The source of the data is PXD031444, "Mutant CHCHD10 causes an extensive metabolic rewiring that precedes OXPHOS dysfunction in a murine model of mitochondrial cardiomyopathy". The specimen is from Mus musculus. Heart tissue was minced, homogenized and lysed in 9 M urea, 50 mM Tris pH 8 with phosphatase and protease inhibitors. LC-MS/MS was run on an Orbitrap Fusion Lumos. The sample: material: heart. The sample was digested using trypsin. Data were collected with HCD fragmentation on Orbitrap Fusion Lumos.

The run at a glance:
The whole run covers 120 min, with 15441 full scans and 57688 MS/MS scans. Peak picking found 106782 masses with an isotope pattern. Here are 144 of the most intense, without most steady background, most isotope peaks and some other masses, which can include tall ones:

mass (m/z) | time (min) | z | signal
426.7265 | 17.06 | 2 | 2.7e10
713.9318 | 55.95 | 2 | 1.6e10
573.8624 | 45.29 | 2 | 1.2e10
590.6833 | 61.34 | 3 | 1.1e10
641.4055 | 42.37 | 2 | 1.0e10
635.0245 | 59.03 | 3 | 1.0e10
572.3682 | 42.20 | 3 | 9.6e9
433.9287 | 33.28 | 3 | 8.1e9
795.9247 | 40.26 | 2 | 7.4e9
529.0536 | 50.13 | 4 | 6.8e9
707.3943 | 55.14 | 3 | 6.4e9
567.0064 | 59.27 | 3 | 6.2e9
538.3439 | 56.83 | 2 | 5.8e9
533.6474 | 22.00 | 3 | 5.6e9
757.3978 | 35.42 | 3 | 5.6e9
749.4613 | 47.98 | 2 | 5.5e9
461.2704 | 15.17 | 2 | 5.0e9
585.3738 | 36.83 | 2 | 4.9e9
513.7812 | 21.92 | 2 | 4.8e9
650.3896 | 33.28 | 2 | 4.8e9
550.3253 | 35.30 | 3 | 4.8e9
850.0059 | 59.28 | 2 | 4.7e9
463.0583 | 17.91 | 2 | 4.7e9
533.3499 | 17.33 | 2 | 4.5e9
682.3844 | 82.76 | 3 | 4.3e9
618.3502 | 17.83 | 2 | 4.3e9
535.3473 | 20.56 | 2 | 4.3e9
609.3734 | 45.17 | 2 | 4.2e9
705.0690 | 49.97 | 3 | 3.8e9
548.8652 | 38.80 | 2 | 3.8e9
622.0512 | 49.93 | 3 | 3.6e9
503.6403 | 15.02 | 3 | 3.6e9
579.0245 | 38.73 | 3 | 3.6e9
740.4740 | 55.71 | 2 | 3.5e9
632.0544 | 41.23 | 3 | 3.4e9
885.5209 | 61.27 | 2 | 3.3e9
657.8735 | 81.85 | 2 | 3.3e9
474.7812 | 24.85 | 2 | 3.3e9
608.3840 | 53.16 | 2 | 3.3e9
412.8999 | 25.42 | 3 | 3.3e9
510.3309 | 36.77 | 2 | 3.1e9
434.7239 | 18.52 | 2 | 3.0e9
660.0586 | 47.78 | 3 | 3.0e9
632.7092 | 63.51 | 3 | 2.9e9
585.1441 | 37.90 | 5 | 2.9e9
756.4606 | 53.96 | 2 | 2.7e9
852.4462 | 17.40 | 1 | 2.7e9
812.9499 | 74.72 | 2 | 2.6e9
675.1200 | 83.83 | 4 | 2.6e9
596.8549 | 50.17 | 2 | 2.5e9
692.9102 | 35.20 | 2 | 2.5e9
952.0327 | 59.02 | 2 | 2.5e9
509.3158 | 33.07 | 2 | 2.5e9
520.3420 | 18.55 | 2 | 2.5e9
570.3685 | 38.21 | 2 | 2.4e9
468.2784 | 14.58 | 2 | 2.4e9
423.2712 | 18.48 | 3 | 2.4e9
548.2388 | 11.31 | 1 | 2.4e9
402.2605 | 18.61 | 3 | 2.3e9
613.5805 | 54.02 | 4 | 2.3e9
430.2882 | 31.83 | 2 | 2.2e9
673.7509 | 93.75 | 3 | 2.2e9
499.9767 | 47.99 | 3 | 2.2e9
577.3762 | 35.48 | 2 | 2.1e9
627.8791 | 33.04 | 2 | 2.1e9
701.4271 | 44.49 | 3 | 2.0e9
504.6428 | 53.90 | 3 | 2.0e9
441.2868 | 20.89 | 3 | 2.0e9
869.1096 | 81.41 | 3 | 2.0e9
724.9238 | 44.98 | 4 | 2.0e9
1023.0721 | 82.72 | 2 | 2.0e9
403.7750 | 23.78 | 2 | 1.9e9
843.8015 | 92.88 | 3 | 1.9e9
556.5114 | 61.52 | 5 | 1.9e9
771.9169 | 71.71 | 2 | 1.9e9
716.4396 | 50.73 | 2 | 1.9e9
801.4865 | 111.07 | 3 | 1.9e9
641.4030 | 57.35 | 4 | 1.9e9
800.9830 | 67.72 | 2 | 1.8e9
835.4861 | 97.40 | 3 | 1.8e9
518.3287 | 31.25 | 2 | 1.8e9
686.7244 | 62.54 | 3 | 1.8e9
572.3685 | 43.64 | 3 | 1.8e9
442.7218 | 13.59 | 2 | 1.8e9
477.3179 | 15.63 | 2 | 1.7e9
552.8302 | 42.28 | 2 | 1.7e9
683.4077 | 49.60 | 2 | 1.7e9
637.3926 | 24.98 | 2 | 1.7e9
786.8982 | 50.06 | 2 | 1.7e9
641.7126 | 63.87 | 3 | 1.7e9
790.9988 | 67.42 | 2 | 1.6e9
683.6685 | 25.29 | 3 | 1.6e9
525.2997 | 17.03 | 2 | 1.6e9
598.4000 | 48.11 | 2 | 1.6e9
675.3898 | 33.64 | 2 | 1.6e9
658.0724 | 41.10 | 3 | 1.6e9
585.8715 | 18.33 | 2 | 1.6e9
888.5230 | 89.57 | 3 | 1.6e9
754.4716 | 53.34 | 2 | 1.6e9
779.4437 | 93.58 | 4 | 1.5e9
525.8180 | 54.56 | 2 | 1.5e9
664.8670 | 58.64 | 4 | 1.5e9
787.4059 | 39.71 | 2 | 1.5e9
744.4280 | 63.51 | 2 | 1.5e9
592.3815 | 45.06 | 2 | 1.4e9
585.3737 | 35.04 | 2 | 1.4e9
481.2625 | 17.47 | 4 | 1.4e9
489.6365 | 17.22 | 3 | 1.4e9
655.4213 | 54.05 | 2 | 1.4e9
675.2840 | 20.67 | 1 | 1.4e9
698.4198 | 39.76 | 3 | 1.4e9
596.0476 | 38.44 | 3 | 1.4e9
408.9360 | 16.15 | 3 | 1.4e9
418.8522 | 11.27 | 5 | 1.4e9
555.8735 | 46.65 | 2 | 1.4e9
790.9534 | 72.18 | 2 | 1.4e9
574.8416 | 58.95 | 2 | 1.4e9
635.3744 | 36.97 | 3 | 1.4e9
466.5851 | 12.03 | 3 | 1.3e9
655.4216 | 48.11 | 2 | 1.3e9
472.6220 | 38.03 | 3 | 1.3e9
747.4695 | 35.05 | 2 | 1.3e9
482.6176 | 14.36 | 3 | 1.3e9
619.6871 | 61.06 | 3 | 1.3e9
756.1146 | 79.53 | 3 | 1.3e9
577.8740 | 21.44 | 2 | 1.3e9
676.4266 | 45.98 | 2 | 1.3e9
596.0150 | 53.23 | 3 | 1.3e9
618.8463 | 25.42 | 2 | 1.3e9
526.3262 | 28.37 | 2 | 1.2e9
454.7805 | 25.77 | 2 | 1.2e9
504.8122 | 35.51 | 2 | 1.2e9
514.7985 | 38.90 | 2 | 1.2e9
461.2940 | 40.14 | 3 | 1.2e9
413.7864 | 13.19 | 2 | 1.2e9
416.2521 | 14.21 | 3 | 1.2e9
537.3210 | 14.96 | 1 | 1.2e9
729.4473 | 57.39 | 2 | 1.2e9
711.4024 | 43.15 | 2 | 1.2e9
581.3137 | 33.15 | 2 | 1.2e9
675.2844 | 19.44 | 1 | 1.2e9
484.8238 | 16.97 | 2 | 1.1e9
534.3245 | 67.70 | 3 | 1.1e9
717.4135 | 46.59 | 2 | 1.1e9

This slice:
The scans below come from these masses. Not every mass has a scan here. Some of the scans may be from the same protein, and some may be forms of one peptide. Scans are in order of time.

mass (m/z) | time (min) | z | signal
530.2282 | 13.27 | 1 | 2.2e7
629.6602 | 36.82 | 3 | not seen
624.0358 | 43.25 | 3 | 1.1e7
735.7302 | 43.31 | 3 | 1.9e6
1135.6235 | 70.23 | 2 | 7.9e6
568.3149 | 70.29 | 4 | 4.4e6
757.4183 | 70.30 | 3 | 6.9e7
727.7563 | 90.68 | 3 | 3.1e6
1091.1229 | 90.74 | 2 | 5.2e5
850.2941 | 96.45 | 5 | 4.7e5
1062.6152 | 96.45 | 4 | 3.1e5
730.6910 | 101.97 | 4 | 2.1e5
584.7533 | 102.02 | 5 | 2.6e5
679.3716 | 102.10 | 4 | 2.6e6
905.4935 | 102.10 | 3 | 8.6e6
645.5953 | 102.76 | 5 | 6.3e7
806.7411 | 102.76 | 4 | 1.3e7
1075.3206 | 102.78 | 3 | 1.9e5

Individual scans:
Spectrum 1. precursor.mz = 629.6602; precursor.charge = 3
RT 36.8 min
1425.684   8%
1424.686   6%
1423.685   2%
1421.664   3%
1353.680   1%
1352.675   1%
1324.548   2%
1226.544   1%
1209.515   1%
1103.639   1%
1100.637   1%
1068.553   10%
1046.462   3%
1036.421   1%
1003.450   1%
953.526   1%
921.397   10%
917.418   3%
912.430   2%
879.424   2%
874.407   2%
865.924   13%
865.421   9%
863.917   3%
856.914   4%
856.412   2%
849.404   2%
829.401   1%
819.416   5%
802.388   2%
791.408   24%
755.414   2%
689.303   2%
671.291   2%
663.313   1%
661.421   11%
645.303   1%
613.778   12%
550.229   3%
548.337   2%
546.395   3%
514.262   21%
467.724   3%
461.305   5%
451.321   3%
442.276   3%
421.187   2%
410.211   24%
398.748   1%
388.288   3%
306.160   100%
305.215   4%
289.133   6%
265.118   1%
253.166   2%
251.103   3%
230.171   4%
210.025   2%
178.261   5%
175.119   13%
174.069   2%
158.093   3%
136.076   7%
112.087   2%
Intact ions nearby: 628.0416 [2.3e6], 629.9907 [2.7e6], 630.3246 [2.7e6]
Leading candidate: LK[TMTpro]DYEDLREDMR, 0.99
Source protein: Laminin subunit gamma-1 (Lamc1, P02468)
Assignments:
1425.684   8% [unknown]
1424.686   6% [unknown]
1423.685   2% [unknown]
1421.664   3% [unknown]
1353.680   1% [unknown]
1352.675   1% [unknown]
1324.548   2% [y10-NH3]
1226.544   1% [y9]
1209.515   1% [y9-NH3]
1103.639   1% [unknown]
1100.637   1% [unknown]
1068.553   10% [b6]
1046.462   3% [y8-NH3]
1036.421   1% [unknown]
1003.450   1% [unknown]
953.526   1% [b5]
921.397   10% [unknown]
917.418   3% [y7-NH3]
912.430   2% [unknown]
879.424   2% [unknown]
874.407   2% [unknown]
865.924   13% [unknown]
865.421   9% [unknown]
863.917   3% [unknown]
856.914   4% [unknown]
856.412   2% [unknown]
849.404   2% [unknown]
829.401   1% [unknown]
819.416   5% [y6]
802.388   2% [y6-NH3]
791.408   24% [b10²⁺]
755.414   2% [unknown]
689.303   2% [y5-NH3]
671.291   2% [y10²⁺]
663.313   1% [unknown]
661.421   11% [b3]
645.303   1% [unknown]
613.778   12% [y9²⁺]
550.229   3% [y4]
548.337   2% [int K[TMTpro]D]
546.395   3% [b2]
514.262   21% [int EDLR]
467.724   3% [y7²⁺]
461.305   5% [unknown]
451.321   3% [unknown]
442.276   3% [unknown]
421.187   2% [y3]
410.211   24% [y6²⁺]
398.748   1% [unknown]
388.288   3% [unknown]
306.160   100% [y2]
305.215   4% [whole tag]
289.133   6% [y2-NH3]
265.118   1% [unknown]
253.166   2% [unknown]
251.103   3% [unknown]
230.171   4% [unknown]
210.025   2% [unknown]
178.261   5% [unknown]
175.119   13% [y1]
174.069   2% [unknown]
158.093   3% [y1-NH3]
136.076   7% [Y immonium]
112.087   2% [R-NH3 immonium]

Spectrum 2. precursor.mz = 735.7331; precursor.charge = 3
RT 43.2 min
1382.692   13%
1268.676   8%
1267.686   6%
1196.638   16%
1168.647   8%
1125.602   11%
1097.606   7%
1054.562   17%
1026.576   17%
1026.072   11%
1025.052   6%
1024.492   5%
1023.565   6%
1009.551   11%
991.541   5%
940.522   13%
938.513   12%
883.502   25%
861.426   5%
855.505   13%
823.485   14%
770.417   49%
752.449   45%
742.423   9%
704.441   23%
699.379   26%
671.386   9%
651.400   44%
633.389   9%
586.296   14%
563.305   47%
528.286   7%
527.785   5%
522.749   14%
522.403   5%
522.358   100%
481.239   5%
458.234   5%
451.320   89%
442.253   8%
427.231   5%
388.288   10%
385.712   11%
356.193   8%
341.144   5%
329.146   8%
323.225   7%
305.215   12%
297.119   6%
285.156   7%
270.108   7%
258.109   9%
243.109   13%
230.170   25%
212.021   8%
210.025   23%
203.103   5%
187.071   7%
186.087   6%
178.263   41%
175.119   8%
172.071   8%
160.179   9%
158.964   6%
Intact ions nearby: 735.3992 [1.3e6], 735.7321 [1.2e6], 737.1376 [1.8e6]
Leading candidate: TREAQLALGNAAADATEAK[TMTpro], 0.99
Source protein: Laminin subunit gamma-1 (Lamc1, P02468)
Assignments:
1382.692   13% [b14]
1268.676   8% [unknown]
1267.686   6% [b13]
1196.638   16% [b12]
1168.647   8% [a12]
1125.602   11% [b11]
1097.606   7% [a11]
1054.562   17% [b10]
1026.576   17% [a10]
1026.072   11% [unknown]
1025.052   6% [unknown]
1024.492   5% [unknown]
1023.565   6% [unknown]
1009.551   11% [y7]
991.541   5% [y7-H2O]
940.522   13% [b9]
938.513   12% [y6]
883.502   25% [b8]
861.426   5% [unknown]
855.505   13% [a8]
823.485   14% [y5]
770.417   49% [b7]
752.449   45% [y4]
742.423   9% [a7]
704.441   23% [unknown]
699.379   26% [b6]
671.386   9% [a6]
651.400   44% [y3]
633.389   9% [y3-H2O]
586.296   14% [b5]
563.305   47% [b11²⁺]
528.286   7% [b10²⁺ isotope]
527.785   5% [b10²⁺]
522.749   14% [unknown]
522.403   5% [unknown]
522.358   100% [y2]
481.239   5% [unknown]
458.234   5% [b4]
451.320   89% [y1]
442.253   8% [b8²⁺]
427.231   5% [unknown]
388.288   10% [unknown]
385.712   11% [b7²⁺]
356.193   8% [int ALGN]
341.144   5% [unknown]
329.146   8% [int EAQ]
323.225   7% [unknown]
305.215   12% [whole tag]
297.119   6% [unknown]
285.156   7% [int LGN]
270.108   7% [unknown]
258.109   9% [int AAD]
243.109   13% [int GNA]
230.170   25% [unknown]
212.021   8% [unknown]
210.025   23% [unknown]
203.103   5% [unknown]
187.071   7% [int AD]
186.087   6% [int NA]
178.263   41% [unknown]
175.119   8% [unknown]
172.071   8% [int GN]
160.179   9% [unknown]
158.964   6% [unknown]

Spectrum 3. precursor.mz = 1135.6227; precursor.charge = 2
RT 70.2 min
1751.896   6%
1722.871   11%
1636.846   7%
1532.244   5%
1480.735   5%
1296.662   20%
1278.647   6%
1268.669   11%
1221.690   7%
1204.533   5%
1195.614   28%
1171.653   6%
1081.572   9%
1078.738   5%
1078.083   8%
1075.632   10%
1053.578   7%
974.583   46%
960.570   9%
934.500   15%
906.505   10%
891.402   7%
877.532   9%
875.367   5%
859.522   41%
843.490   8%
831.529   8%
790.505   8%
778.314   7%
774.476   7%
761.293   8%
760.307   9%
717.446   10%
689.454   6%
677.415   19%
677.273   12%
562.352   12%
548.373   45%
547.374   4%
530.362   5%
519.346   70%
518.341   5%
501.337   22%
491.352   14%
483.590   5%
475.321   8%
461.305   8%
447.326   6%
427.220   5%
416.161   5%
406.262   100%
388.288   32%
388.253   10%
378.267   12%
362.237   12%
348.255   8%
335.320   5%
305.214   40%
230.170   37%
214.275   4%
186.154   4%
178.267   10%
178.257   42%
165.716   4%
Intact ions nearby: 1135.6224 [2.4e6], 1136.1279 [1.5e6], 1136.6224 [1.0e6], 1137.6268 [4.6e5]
Leading candidate: [TMTpro]-TLPTGC[Carbamidomethyl]FNTPSIEK[TMTpro]P, 0.99
Source protein: Laminin subunit gamma-1 (Lamc1, P02468)
Assignments:
1751.896   6% [y13]
1722.871   11% [b13]
1636.846   7% [y12-H2O]
1532.244   5% [unknown]
1480.735   5% [b11]
1296.662   20% [b9]
1278.647   6% [b9-H2O]
1268.669   11% [a9]
1221.690   7% [unknown]
1204.533   5% [unknown]
1195.614   28% [b8]
1171.653   6% [unknown]
1081.572   9% [b7]
1078.738   5% [unknown]
1078.083   8% [b14²⁺]
1075.632   10% [y7]
1053.578   7% [a7]
974.583   46% [y6]
960.570   9% [unknown]
934.500   15% [b6]
906.505   10% [a6]
891.402   7% [unknown]
877.532   9% [y5]
875.367   5% [unknown]
859.522   41% [y5-H2O]
843.490   8% [unknown]
831.529   8% [unknown]
790.505   8% [y4]
778.314   7% [unknown]
774.476   7% [unknown]
761.293   8% [unknown]
760.307   9% [unknown]
717.446   10% [b4]
689.454   6% [a4]
677.415   19% [y3]
677.273   12% [int PTGC[Carbamidomethyl]FN]
562.352   12% [int EK[TMTpro]]
548.373   45% [y2]
547.374   4% [unknown]
530.362   5% [y2-H2O]
519.346   70% [b2]
518.341   5% [unknown]
501.337   22% [b2-H2O]
491.352   14% [a2]
483.590   5% [unknown]
475.321   8% [unknown]
461.305   8% [unknown]
447.326   6% [unknown]
427.220   5% [int PSIE]
416.161   5% [int PTGC[Carbamidomethyl]]
406.262   100% [b1]
388.288   32% [unknown]
388.253   10% [unknown]
378.267   12% [a1]
362.237   12% [unknown]
348.255   8% [unknown]
335.320   5% [unknown]
305.214   40% [whole tag]
230.170   37% [unknown]
214.275   4% [unknown]
186.154   4% [unknown]
178.267   10% [unknown]
178.257   42% [unknown]
165.716   4% [unknown]

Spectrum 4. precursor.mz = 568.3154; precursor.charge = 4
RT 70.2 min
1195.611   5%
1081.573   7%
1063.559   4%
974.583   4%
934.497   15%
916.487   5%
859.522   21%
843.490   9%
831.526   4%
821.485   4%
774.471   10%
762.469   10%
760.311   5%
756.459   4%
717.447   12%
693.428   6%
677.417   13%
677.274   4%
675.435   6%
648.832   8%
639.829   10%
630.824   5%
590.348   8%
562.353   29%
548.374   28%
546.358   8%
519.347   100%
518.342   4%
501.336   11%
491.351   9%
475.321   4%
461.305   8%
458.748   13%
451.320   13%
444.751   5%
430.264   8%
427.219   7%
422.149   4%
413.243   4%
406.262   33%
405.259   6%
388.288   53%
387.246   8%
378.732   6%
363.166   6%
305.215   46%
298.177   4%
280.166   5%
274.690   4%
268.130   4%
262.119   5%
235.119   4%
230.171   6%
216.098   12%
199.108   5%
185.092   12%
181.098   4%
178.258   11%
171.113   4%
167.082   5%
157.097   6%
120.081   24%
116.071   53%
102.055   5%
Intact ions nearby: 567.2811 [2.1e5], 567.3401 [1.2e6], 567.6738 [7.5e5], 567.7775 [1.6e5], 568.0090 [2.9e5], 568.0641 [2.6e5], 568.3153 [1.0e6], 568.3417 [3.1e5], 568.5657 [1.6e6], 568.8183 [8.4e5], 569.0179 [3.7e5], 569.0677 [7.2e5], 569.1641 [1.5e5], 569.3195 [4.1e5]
Same neutral mass as scan 3, in a different charge state and at about the same time. Shared peaks include scan 3's b2, b4, b6, b7, b8, y2, y3 and y6.
Leading candidate: [TMTpro]-TLPTGC[Carbamidomethyl]FNTPSIEK[TMTpro]P, 0.99
Source protein: Laminin subunit gamma-1 (Lamc1, P02468)
Assignments:
1195.611   5% [b8]
1081.573   7% [b7]
1063.559   4% [b7-H2O]
974.583   4% [y6]
934.497   15% [b6]
916.487   5% [b6-H2O]
859.522   21% [y5-H2O]
843.490   9% [unknown]
831.526   4% [unknown]
821.485   4% [unknown]
774.471   10% [b5]
762.469   10% [int SIEK[TMTpro]]
760.311   5% [unknown]
756.459   4% [b5-H2O]
717.447   12% [b4]
693.428   6% [unknown]
677.417   13% [y3]
677.274   4% [int PTGC[Carbamidomethyl]FN]
675.435   6% [int IEK[TMTpro]]
648.832   8% [unknown]
639.829   10% [unknown]
630.824   5% [unknown]
590.348   8% [unknown]
562.353   29% [int EK[TMTpro]]
548.374   28% [y2]
546.358   8% [unknown]
519.347   100% [b2]
518.342   4% [unknown]
501.336   11% [b2-H2O]
491.351   9% [a2]
475.321   4% [unknown]
461.305   8% [unknown]
458.748   13% [unknown]
451.320   13% [unknown]
444.751   5% [unknown]
430.264   8% [y5-H2O²⁺]
427.219   7% [int PSIE]
422.149   4% [int C[Carbamidomethyl]FN]
413.243   4% [unknown]
406.262   33% [b1]
405.259   6% [unknown]
388.288   53% [unknown]
387.246   8% [unknown]
378.732   6% [unknown]
363.166   6% [int FNT]
305.215   46% [whole tag]
298.177   4% [int PSI]
280.166   5% [int PSI-H2O]
274.690   4% [y2²⁺]
268.130   4% [unknown]
262.119   5% [int FN]
235.119   4% [unknown]
230.171   6% [unknown]
216.098   12% [int NT]
199.108   5% [int PT]
185.092   12% [int PS]
181.098   4% [int PT-H2O]
178.258   11% [unknown]
171.113   4% [int PT-CO]
167.082   5% [int PS-H2O]
157.097   6% [int PS-CO]
120.081   24% [F immonium]
116.071   53% [y1]
102.055   5% [E immonium]

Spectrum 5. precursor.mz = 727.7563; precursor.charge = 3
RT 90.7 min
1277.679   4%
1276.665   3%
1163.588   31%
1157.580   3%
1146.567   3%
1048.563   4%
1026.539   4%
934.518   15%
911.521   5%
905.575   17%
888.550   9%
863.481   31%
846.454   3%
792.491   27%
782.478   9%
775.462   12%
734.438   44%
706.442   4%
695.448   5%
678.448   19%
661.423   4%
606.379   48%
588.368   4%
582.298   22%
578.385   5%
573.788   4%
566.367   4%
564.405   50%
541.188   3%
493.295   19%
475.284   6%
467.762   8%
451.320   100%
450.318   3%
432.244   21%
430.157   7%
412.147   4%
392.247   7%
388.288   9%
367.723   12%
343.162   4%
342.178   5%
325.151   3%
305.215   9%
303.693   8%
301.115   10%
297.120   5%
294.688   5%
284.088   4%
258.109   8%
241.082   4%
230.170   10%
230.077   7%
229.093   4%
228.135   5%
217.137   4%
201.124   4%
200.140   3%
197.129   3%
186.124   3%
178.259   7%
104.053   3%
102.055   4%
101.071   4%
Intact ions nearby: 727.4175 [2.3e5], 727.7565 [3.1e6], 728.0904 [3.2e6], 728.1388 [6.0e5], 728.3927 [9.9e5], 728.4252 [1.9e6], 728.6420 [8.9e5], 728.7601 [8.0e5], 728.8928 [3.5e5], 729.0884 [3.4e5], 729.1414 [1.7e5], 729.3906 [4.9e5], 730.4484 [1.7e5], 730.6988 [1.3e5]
Leading candidate: [TMTpro]-STLQEANDILNNLK[TMTpro], 0.90
Source protein: Laminin subunit gamma-1 (Lamc1, P02468)
Assignments:
1277.679   4% [b9 isotope]
1276.665   3% [b9]
1163.588   31% [b8]
1157.580   3% [unknown]
1146.567   3% [b8-NH3]
1048.563   4% [b7]
1026.539   4% [unknown]
934.518   15% [b6]
911.521   5% [unknown]
905.575   17% [y5]
888.550   9% [y5-NH3]
863.481   31% [b5]
846.454   3% [b5-NH3]
792.491   27% [y4]
782.478   9% [unknown]
775.462   12% [y4-NH3]
734.438   44% [b4]
706.442   4% [a4]
695.448   5% [unknown]
678.448   19% [y3]
661.423   4% [y3-NH3]
606.379   48% [b3]
588.368   4% [b3-H2O]
582.298   22% [unknown]
578.385   5% [a3]
573.788   4% [unknown]
566.367   4% [unknown]
564.405   50% [y2]
541.188   3% [unknown]
493.295   19% [b2]
475.284   6% [b2-H2O]
467.762   8% [unknown]
451.320   100% [y1]
450.318   3% [unknown]
432.244   21% [unknown]
430.157   7% [int EAND]
412.147   4% [unknown]
392.247   7% [b1]
388.288   9% [unknown]
367.723   12% [unknown]
343.162   4% [int NDI]
342.178   5% [int LNN]
325.151   3% [unknown]
305.215   9% [whole tag]
303.693   8% [unknown]
301.115   10% [int AND]
297.120   5% [unknown]
294.688   5% [unknown]
284.088   4% [unknown]
258.109   8% [int QE]
241.082   4% [unknown]
230.170   10% [unknown]
230.077   7% [int ND]
229.093   4% [int NN]
228.135   5% [int LN]
217.137   4% [unknown]
201.124   4% [unknown]
200.140   3% [int LN-CO]
197.129   3% [unknown]
186.124   3% [unknown]
178.259   7% [unknown]
104.053   3% [unknown]
102.055   4% [E immonium]
101.071   4% [Q immonium]

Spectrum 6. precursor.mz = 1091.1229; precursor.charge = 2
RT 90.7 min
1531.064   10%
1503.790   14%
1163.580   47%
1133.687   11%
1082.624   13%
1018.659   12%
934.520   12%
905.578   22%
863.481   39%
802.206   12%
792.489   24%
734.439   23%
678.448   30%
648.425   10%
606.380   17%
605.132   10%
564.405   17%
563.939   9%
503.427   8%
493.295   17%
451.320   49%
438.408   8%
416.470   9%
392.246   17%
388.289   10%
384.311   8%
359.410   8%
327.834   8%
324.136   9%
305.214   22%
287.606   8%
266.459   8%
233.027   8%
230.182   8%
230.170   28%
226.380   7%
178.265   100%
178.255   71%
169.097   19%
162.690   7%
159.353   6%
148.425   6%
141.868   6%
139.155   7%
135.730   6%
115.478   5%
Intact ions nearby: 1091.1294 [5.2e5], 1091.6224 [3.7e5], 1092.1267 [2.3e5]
The same neutral mass as scan 5, in a different charge state and at about the same time. Recurring here: scan 5's b5, b6, b8, y1, y2, y3, y4 and y5.
Leading candidate: [TMTpro]-STLQEANDILNNLK[TMTpro], 0.99
Source protein: Laminin subunit gamma-1 (Lamc1, P02468)
Assignments:
1531.064   10% [unknown]
1503.790   14% [b11]
1163.580   47% [b8]
1133.687   11% [y7]
1082.624   13% [unknown]
1018.659   12% [y6]
934.520   12% [b6]
905.578   22% [y5]
863.481   39% [b5]
802.206   12% [unknown]
792.489   24% [y4]
734.439   23% [b4]
678.448   30% [y3]
648.425   10% [unknown]
606.380   17% [b3]
605.132   10% [unknown]
564.405   17% [y2]
563.939   9% [unknown]
503.427   8% [unknown]
493.295   17% [b2]
451.320   49% [y1]
438.408   8% [unknown]
416.470   9% [unknown]
392.246   17% [b1]
388.289   10% [unknown]
384.311   8% [unknown]
359.410   8% [unknown]
327.834   8% [unknown]
324.136   9% [unknown]
305.214   22% [whole tag]
287.606   8% [unknown]
266.459   8% [unknown]
233.027   8% [unknown]
230.182   8% [unknown]
230.170   28% [unknown]
226.380   7% [unknown]
178.265   100% [unknown]
178.255   71% [unknown]
169.097   19% [unknown]
162.690   7% [unknown]
159.353   6% [unknown]
148.425   6% [unknown]
141.868   6% [unknown]
139.155   7% [unknown]
135.730   6% [unknown]
115.478   5% [unknown]

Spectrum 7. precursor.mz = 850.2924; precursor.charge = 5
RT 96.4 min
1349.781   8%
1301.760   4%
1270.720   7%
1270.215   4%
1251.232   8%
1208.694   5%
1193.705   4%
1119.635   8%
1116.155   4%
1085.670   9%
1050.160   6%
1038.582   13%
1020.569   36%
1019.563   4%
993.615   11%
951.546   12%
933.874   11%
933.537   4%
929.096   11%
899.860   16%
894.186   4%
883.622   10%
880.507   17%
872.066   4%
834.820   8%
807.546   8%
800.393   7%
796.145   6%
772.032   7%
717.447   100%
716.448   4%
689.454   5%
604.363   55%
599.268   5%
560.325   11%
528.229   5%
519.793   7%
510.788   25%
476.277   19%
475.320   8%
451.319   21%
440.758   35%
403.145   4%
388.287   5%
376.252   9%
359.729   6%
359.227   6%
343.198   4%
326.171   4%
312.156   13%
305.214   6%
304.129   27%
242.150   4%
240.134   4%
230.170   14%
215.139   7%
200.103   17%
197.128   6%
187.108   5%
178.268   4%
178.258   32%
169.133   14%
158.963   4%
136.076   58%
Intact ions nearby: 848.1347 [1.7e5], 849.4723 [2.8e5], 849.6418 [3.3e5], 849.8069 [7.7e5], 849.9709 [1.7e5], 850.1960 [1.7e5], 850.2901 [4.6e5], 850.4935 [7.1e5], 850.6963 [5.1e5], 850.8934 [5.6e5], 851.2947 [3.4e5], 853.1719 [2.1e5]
Leading candidate: [TMTpro]-AVEIYASVAQLTPVDSEALENEANK[TMTpro]IK[TMTpro]K[TMTpro], 0.99
Source protein: Laminin subunit gamma-1 (Lamc1, P02468)
Assignments:
1349.781   8% [unknown]
1301.760   4% [unknown]
1270.720   7% [unknown]
1270.215   4% [unknown]
1251.232   8% [y14²⁺]
1208.694   5% [b9]
1193.705   4% [y13²⁺]
1119.635   8% [b8-H2O]
1116.155   4% [unknown]
1085.670   9% [y11²⁺]
1050.160   6% [y10²⁺]
1038.582   13% [b7]
1020.569   36% [b7-H2O]
1019.563   4% [unknown]
993.615   11% [y9²⁺]
951.546   12% [b6]
933.874   11% [y17³⁺ isotope]
933.537   4% [y17³⁺]
929.096   11% [y8²⁺]
899.860   16% [y16³⁺]
894.186   4% [unknown]
883.622   10% [y2]
880.507   17% [b5]
872.066   4% [y7²⁺]
834.820   8% [unknown]
807.546   8% [y6²⁺]
800.393   7% [unknown]
796.145   6% [y13³⁺]
772.032   7% [y5²⁺]
717.447   100% [b4]
716.448   4% [unknown]
689.454   5% [a4]
604.363   55% [b3]
599.268   5% [int PVDSEA]
560.325   11% [unknown]
528.229   5% [int PVDSE]
519.793   7% [unknown]
510.788   25% [unknown]
476.277   19% [unknown]
475.320   8% [b2]
451.319   21% [y1]
440.758   35% [unknown]
403.145   4% [int DSEA]
388.287   5% [unknown]
376.252   9% [b1]
359.729   6% [unknown]
359.227   6% [unknown]
343.198   4% [int QLT]
326.171   4% [unknown]
312.156   13% [int PVD]
305.214   6% [whole tag]
304.129   27% [unknown]
242.150   4% [int QL]
240.134   4% [unknown]
230.170   14% [unknown]
215.139   7% [int LT]
200.103   17% [int AQ]
197.128   6% [int PV]
187.108   5% [int SV]
178.268   4% [unknown]
178.258   32% [unknown]
169.133   14% [int PV-CO]
158.963   4% [unknown]
136.076   58% [Y immonium]

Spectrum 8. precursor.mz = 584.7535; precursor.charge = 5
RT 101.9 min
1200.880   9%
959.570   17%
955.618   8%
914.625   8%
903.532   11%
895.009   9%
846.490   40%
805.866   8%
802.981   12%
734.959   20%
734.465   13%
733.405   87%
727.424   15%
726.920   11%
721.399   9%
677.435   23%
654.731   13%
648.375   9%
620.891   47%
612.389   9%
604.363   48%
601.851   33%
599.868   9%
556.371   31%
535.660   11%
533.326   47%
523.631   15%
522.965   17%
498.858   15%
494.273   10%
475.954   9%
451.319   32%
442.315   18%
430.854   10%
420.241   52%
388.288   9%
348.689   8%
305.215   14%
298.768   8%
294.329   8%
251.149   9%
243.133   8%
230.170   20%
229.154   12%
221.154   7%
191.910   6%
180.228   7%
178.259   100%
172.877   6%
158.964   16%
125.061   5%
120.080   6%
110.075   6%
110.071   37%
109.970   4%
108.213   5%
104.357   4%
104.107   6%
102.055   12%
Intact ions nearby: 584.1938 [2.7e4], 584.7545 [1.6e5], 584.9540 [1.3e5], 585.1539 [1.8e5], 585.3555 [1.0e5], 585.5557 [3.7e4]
Leading candidate: DIAEIIK[TMTpro]DIHNLEDIK[TMTpro]K[TMTpro], 0.99
Source protein: Laminin subunit gamma-1 (Lamc1, P02468)
Assignments:
1200.880   9% [unknown]
959.570   17% [unknown]
955.618   8% [unknown]
914.625   8% [unknown]
903.532   11% [unknown]
895.009   9% [unknown]
846.490   40% [unknown]
805.866   8% [unknown]
802.981   12% [y8²⁺]
734.959   20% [unknown]
734.465   13% [unknown]
733.405   87% [unknown]
727.424   15% [b10²⁺ isotope]
726.920   11% [b10²⁺]
721.399   9% [unknown]
677.435   23% [y6²⁺]
654.731   13% [unknown]
648.375   9% [unknown]
620.891   47% [y5²⁺]
612.389   9% [unknown]
604.363   48% [unknown]
601.851   33% [b8²⁺]
599.868   9% [unknown]
556.371   31% [y4²⁺]
535.660   11% [y8³⁺]
533.326   47% [unknown]
523.631   15% [unknown]
522.965   17% [b11³⁺]
498.858   15% [y3²⁺]
494.273   10% [unknown]
475.954   9% [unknown]
451.319   32% [y1]
442.315   18% [y2²⁺]
430.854   10% [unknown]
420.241   52% [unknown]
388.288   9% [unknown]
348.689   8% [unknown]
305.215   14% [whole tag]
298.768   8% [unknown]
294.329   8% [unknown]
251.149   9% [unknown]
243.133   8% [unknown]
230.170   20% [unknown]
229.154   12% [unknown]
221.154   7% [unknown]
191.910   6% [unknown]
180.228   7% [unknown]
178.259   100% [unknown]
172.877   6% [unknown]
158.964   16% [unknown]
125.061   5% [unknown]
120.080   6% [unknown]
110.075   6% [unknown]
110.071   37% [H immonium]
109.970   4% [unknown]
108.213   5% [unknown]
104.357   4% [unknown]
104.107   6% [unknown]
102.055   12% [E immonium]

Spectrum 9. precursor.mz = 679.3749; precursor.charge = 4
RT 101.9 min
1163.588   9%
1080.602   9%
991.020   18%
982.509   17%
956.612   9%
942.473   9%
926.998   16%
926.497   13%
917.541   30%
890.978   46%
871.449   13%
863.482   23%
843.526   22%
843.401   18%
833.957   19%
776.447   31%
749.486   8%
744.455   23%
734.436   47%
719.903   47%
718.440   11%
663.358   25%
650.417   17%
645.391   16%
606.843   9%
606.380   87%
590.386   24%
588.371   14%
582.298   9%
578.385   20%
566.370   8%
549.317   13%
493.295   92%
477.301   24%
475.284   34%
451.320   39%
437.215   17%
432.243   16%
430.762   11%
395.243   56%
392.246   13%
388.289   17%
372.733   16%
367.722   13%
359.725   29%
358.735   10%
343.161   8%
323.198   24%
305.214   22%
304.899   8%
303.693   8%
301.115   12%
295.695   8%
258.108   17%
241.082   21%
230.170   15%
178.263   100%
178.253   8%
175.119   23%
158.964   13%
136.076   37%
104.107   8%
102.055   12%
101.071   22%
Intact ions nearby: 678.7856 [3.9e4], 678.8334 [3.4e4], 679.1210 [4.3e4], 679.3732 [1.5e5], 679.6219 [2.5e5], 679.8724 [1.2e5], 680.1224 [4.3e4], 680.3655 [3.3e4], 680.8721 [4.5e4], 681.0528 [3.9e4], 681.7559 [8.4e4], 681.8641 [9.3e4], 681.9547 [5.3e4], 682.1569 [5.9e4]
Against scan 5, the neutral mass is about 533.22 Da heavier. The peaks in common include that scan's b1, b2, b3, b4, b5 and b8.
Leading candidate: [TMTpro]-STLQEANDILNNLK[TMTpro]DFDR, 0.99
Source protein: Laminin subunit gamma-1 (Lamc1, P02468)
Assignments:
1163.588   9% [b8]
1080.602   9% [y6-NH3]
991.020   18% [y14²⁺]
982.509   17% [y14-NH3²⁺]
956.612   9% [unknown]
942.473   9% [unknown]
926.998   16% [y13²⁺ isotope]
926.497   13% [y13²⁺]
917.541   30% [unknown]
890.978   46% [y12²⁺]
871.449   13% [unknown]
863.482   23% [b5]
843.526   22% [unknown]
843.401   18% [unknown]
833.957   19% [y11²⁺]
776.447   31% [y10²⁺]
749.486   8% [unknown]
744.455   23% [unknown]
734.436   47% [b4]
719.903   47% [y9²⁺]
718.440   11% [unknown]
663.358   25% [y8²⁺]
650.417   17% [unknown]
645.391   16% [unknown]
606.843   9% [unknown]
606.380   87% [b3]
590.386   24% [unknown]
588.371   14% [b3-H2O]
582.298   9% [unknown]
578.385   20% [a3]
566.370   8% [unknown]
549.317   13% [y6²⁺]
493.295   92% [b2]
477.301   24% [unknown]
475.284   34% [b2-H2O]
451.320   39% [unknown]
437.215   17% [y3]
432.243   16% [unknown]
430.762   11% [unknown]
395.243   56% [unknown]
392.246   13% [b1]
388.289   17% [unknown]
372.733   16% [unknown]
367.722   13% [unknown]
359.725   29% [unknown]
358.735   10% [unknown]
343.161   8% [int NDI]
323.198   24% [unknown]
305.214   22% [whole tag]
304.899   8% [unknown]
303.693   8% [unknown]
301.115   12% [int AND]
295.695   8% [unknown]
258.108   17% [int QE]
241.082   21% [unknown]
230.170   15% [unknown]
178.263   100% [unknown]
178.253   8% [unknown]
175.119   23% [y1]
158.964   13% [unknown]
136.076   37% [unknown]
104.107   8% [unknown]
102.055   12% [E immonium]
101.071   22% [Q immonium]

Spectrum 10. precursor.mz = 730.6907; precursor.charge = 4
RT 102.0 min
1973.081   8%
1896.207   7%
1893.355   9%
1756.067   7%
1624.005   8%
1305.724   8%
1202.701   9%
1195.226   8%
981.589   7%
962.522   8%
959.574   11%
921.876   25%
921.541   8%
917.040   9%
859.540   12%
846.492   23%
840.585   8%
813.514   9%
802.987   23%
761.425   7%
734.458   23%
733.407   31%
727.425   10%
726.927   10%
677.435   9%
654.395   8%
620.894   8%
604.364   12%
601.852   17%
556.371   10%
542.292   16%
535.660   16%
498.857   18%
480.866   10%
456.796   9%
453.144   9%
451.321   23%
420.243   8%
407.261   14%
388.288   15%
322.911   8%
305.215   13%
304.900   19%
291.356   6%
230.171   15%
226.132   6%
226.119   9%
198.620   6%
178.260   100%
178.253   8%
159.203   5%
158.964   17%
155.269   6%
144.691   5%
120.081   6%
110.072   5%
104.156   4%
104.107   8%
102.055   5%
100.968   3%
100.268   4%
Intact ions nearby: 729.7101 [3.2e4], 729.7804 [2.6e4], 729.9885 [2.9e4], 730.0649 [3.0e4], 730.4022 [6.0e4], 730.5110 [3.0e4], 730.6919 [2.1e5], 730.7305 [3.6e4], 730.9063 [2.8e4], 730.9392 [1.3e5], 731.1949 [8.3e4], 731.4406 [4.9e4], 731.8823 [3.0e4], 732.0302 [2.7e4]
The same neutral mass as scan 8, in a different charge state and at about the same time. Recurring here: that scan's b10²⁺, y1, y3²⁺, y4²⁺, y5²⁺, y6²⁺, y8²⁺ and y8³⁺.
Leading candidate: DIAEIIK[TMTpro]DIHNLEDIK[TMTpro]K[TMTpro], 0.99
Source protein: Laminin subunit gamma-1 (Lamc1, P02468)
Assignments:
1973.081   8% [unknown]
1896.207   7% [unknown]
1893.355   9% [unknown]
1756.067   7% [unknown]
1624.005   8% [unknown]
1305.724   8% [unknown]
1202.701   9% [b8]
1195.226   8% [unknown]
981.589   7% [unknown]
962.522   8% [b14²⁺]
959.574   11% [unknown]
921.876   25% [unknown]
921.541   8% [unknown]
917.040   9% [y10²⁺]
859.540   12% [unknown]
846.492   23% [unknown]
840.585   8% [unknown]
813.514   9% [unknown]
802.987   23% [y8²⁺]
761.425   7% [unknown]
734.458   23% [y7²⁺]
733.407   31% [unknown]
727.425   10% [b10²⁺ isotope]
726.927   10% [b10²⁺]
677.435   9% [y6²⁺]
654.395   8% [unknown]
620.894   8% [y5²⁺]
604.364   12% [unknown]
601.852   17% [b8²⁺]
556.371   10% [y4²⁺]
542.292   16% [unknown]
535.660   16% [y8³⁺]
498.857   18% [y3²⁺]
480.866   10% [unknown]
456.796   9% [unknown]
453.144   9% [unknown]
451.321   23% [y1]
420.243   8% [unknown]
407.261   14% [unknown]
388.288   15% [unknown]
322.911   8% [unknown]
305.215   13% [whole tag]
304.900   19% [unknown]
291.356   6% [unknown]
230.171   15% [unknown]
226.132   6% [unknown]
226.119   9% [unknown]
198.620   6% [unknown]
178.260   100% [unknown]
178.253   8% [unknown]
159.203   5% [unknown]
158.964   17% [unknown]
155.269   6% [unknown]
144.691   5% [unknown]
120.081   6% [unknown]
110.072   5% [H immonium]
104.156   4% [unknown]
104.107   8% [unknown]
102.055   5% [E immonium]
100.968   3% [unknown]
100.268   4% [unknown]

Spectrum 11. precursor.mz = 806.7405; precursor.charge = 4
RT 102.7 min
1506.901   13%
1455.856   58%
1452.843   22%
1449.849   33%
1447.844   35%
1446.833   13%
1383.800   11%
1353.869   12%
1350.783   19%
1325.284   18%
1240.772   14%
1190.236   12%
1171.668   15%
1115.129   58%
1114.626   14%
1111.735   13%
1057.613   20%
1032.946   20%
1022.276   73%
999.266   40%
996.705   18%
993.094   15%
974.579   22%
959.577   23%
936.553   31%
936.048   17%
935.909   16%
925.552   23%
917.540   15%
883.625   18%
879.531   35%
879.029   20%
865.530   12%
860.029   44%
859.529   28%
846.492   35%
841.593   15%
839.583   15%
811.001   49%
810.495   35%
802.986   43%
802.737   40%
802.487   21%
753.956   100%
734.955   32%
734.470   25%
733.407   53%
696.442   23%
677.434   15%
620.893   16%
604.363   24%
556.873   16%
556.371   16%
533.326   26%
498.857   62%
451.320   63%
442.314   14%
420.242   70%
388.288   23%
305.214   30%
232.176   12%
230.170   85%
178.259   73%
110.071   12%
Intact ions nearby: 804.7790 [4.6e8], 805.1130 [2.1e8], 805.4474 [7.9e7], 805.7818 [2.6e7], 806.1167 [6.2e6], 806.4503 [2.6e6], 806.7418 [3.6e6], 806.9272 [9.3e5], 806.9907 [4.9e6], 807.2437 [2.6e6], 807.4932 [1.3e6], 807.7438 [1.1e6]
Against scan 10, the neutral mass is about 304.20 Da heavier. The peaks in common include scan 10's y1, y3²⁺, y4²⁺, y5²⁺, y6²⁺ and y8²⁺. Moved by the same mass, divided by the ion's charge: scan 10's b8 to 1506.901, b8²⁺ to 753.956, b10²⁺ to 879.029, b14²⁺ to 1114.626.
Leading candidate: [TMTpro]-DIAEIIK[TMTpro]DIHNLEDIK[TMTpro]K[TMTpro], 0.99
Source protein: Laminin subunit gamma-1 (Lamc1, P02468)
Assignments:
1506.901   13% [b8]
1455.856   58% [unknown]
1452.843   22% [unknown]
1449.849   33% [unknown]
1447.844   35% [unknown]
1446.833   13% [unknown]
1383.800   11% [unknown]
1353.869   12% [y6]
1350.783   19% [unknown]
1325.284   18% [unknown]
1240.772   14% [y5]
1190.236   12% [unknown]
1171.668   15% [unknown]
1115.129   58% [unknown]
1114.626   14% [b14²⁺]
1111.735   13% [y4]
1057.613   20% [unknown]
1032.946   20% [unknown]
1022.276   73% [unknown]
999.266   40% [unknown]
996.705   18% [y3]
993.094   15% [unknown]
974.579   22% [unknown]
959.577   23% [b6]
936.553   31% [b11²⁺ isotope]
936.048   17% [b11²⁺]
935.909   16% [unknown]
925.552   23% [unknown]
917.540   15% [unknown]
883.625   18% [y2]
879.531   35% [b10²⁺ isotope]
879.029   20% [b10²⁺]
865.530   12% [unknown]
860.029   44% [y9²⁺ isotope]
859.529   28% [y9²⁺]
846.492   35% [b5]
841.593   15% [unknown]
839.583   15% [unknown]
811.001   49% [b9²⁺ isotope]
810.495   35% [b9²⁺]
802.986   43% [y8²⁺]
802.737   40% [parent-NH3⁴⁺ isotope]
802.487   21% [parent-NH3⁴⁺]
753.956   100% [b8²⁺]
734.955   32% [unknown]
734.470   25% [unknown]
733.407   53% [b4]
696.442   23% [b7²⁺]
677.434   15% [y6²⁺]
620.893   16% [y5²⁺]
604.363   24% [b3]
556.873   16% [y4²⁺ isotope]
556.371   16% [y4²⁺]
533.326   26% [b2]
498.857   62% [y3²⁺]
451.320   63% [y1]
442.314   14% [y2²⁺]
420.242   70% [b1]
388.288   23% [unknown]
305.214   30% [whole tag]
232.176   12% [unknown]
230.170   85% [unknown]
178.259   73% [unknown]
110.071   12% [H immonium]

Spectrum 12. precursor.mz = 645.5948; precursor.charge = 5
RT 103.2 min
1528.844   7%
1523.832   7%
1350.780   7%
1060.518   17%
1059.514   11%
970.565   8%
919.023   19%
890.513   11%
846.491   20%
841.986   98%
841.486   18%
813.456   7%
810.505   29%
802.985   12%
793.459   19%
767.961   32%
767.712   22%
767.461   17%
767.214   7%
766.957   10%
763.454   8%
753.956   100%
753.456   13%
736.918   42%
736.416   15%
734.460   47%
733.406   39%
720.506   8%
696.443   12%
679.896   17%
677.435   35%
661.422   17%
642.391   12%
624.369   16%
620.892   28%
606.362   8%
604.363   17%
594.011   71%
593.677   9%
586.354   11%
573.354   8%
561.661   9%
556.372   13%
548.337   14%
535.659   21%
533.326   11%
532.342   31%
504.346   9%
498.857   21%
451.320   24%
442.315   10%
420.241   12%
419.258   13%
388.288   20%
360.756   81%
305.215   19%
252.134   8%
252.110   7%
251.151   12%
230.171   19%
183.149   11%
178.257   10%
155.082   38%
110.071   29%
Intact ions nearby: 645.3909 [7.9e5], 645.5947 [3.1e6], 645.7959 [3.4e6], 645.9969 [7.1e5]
Same neutral mass as scan 11, at another charge. Recurring here: scan 11's b9²⁺, y1, y2²⁺, y3²⁺, y4²⁺, y5²⁺, y6²⁺ and y8²⁺.
Leading candidate: [TMTpro]-DIAEIIK[TMTpro]DIHNLEDIK[TMTpro]K[TMTpro], 0.99
Source protein: Laminin subunit gamma-1 (Lamc1, P02468)
Assignments:
1528.844   7% [unknown]
1523.832   7% [unknown]
1350.780   7% [unknown]
1060.518   17% [unknown]
1059.514   11% [unknown]
970.565   8% [unknown]
919.023   19% [unknown]
890.513   11% [unknown]
846.491   20% [b5]
841.986   98% [unknown]
841.486   18% [unknown]
813.456   7% [unknown]
810.505   29% [b9²⁺]
802.985   12% [y8²⁺]
793.459   19% [unknown]
767.961   32% [unknown]
767.712   22% [unknown]
767.461   17% [unknown]
767.214   7% [unknown]
766.957   10% [unknown]
763.454   8% [unknown]
753.956   100% [b8²⁺]
753.456   13% [unknown]
736.918   42% [unknown]
736.416   15% [unknown]
734.460   47% [y7²⁺]
733.406   39% [b4]
720.506   8% [unknown]
696.443   12% [b7²⁺]
679.896   17% [unknown]
677.435   35% [y6²⁺]
661.422   17% [int IK[TMTpro]D]
642.391   12% [unknown]
624.369   16% [b11³⁺]
620.892   28% [y5²⁺]
606.362   8% [unknown]
604.363   17% [b3]
594.011   71% [unknown]
593.677   9% [unknown]
586.354   11% [b10³⁺]
573.354   8% [y9³⁺]
561.661   9% [unknown]
556.372   13% [y4²⁺]
548.337   14% [unknown]
535.659   21% [y8³⁺]
533.326   11% [b2]
532.342   31% [unknown]
504.346   9% [unknown]
498.857   21% [y3²⁺]
451.320   24% [y1]
442.315   10% [y2²⁺]
420.241   12% [b1]
419.258   13% [unknown]
388.288   20% [unknown]
360.756   81% [unknown]
305.215   19% [whole tag]
252.134   8% [unknown]
252.110   7% [unknown]
251.151   12% [unknown]
230.171   19% [unknown]
183.149   11% [unknown]
178.257   10% [unknown]
155.082   38% [unknown]
110.071   29% [H immonium]

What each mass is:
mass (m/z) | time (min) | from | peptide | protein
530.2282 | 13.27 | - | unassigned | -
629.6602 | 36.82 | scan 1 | LK[TMTpro]DYEDLREDMR | Lamc1
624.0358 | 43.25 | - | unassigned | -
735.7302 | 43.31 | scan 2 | TREAQLALGNAAADATEAK[TMTpro] | Lamc1
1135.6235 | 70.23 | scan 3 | [TMTpro]-TLPTGC[Carbamidomethyl]FNTPSIEK[TMTpro]P | Lamc1
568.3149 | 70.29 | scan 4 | [TMTpro]-TLPTGC[Carbamidomethyl]FNTPSIEK[TMTpro]P | Lamc1
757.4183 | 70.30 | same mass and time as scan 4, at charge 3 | [TMTpro]-TLPTGC[Carbamidomethyl]FNTPSIEK[TMTpro]P | Lamc1
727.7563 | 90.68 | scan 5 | [TMTpro]-STLQEANDILNNLK[TMTpro] | Lamc1
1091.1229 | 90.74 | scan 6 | [TMTpro]-STLQEANDILNNLK[TMTpro] | Lamc1
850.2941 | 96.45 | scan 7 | [TMTpro]-AVEIYASVAQLTPVDSEALENEANK[TMTpro]IK[TMTpro]K[TMTpro] | Lamc1
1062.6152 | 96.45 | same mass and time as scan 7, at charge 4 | [TMTpro]-AVEIYASVAQLTPVDSEALENEANK[TMTpro]IK[TMTpro]K[TMTpro] | Lamc1
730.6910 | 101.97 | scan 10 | DIAEIIK[TMTpro]DIHNLEDIK[TMTpro]K[TMTpro] | Lamc1
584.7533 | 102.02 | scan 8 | DIAEIIK[TMTpro]DIHNLEDIK[TMTpro]K[TMTpro] | Lamc1
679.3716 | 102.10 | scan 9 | [TMTpro]-STLQEANDILNNLK[TMTpro]DFDR | Lamc1
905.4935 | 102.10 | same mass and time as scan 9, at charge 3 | [TMTpro]-STLQEANDILNNLK[TMTpro]DFDR | Lamc1
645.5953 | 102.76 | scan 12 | [TMTpro]-DIAEIIK[TMTpro]DIHNLEDIK[TMTpro]K[TMTpro] | Lamc1
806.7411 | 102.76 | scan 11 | [TMTpro]-DIAEIIK[TMTpro]DIHNLEDIK[TMTpro]K[TMTpro] | Lamc1
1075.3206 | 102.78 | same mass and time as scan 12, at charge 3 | [TMTpro]-DIAEIIK[TMTpro]DIHNLEDIK[TMTpro]K[TMTpro] | Lamc1

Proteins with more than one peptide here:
- Scans 1, 2, 3, 4, 5, 6, 7, 8, 9, 10, 11 and 12: 7 peptides of Laminin subunit gamma-1 (Lamc1, P02468). These scans cover residues 1262-1289, 1302-1313, 1356-1373, 1403-1421 and 1576-1607 of its 1607 residues.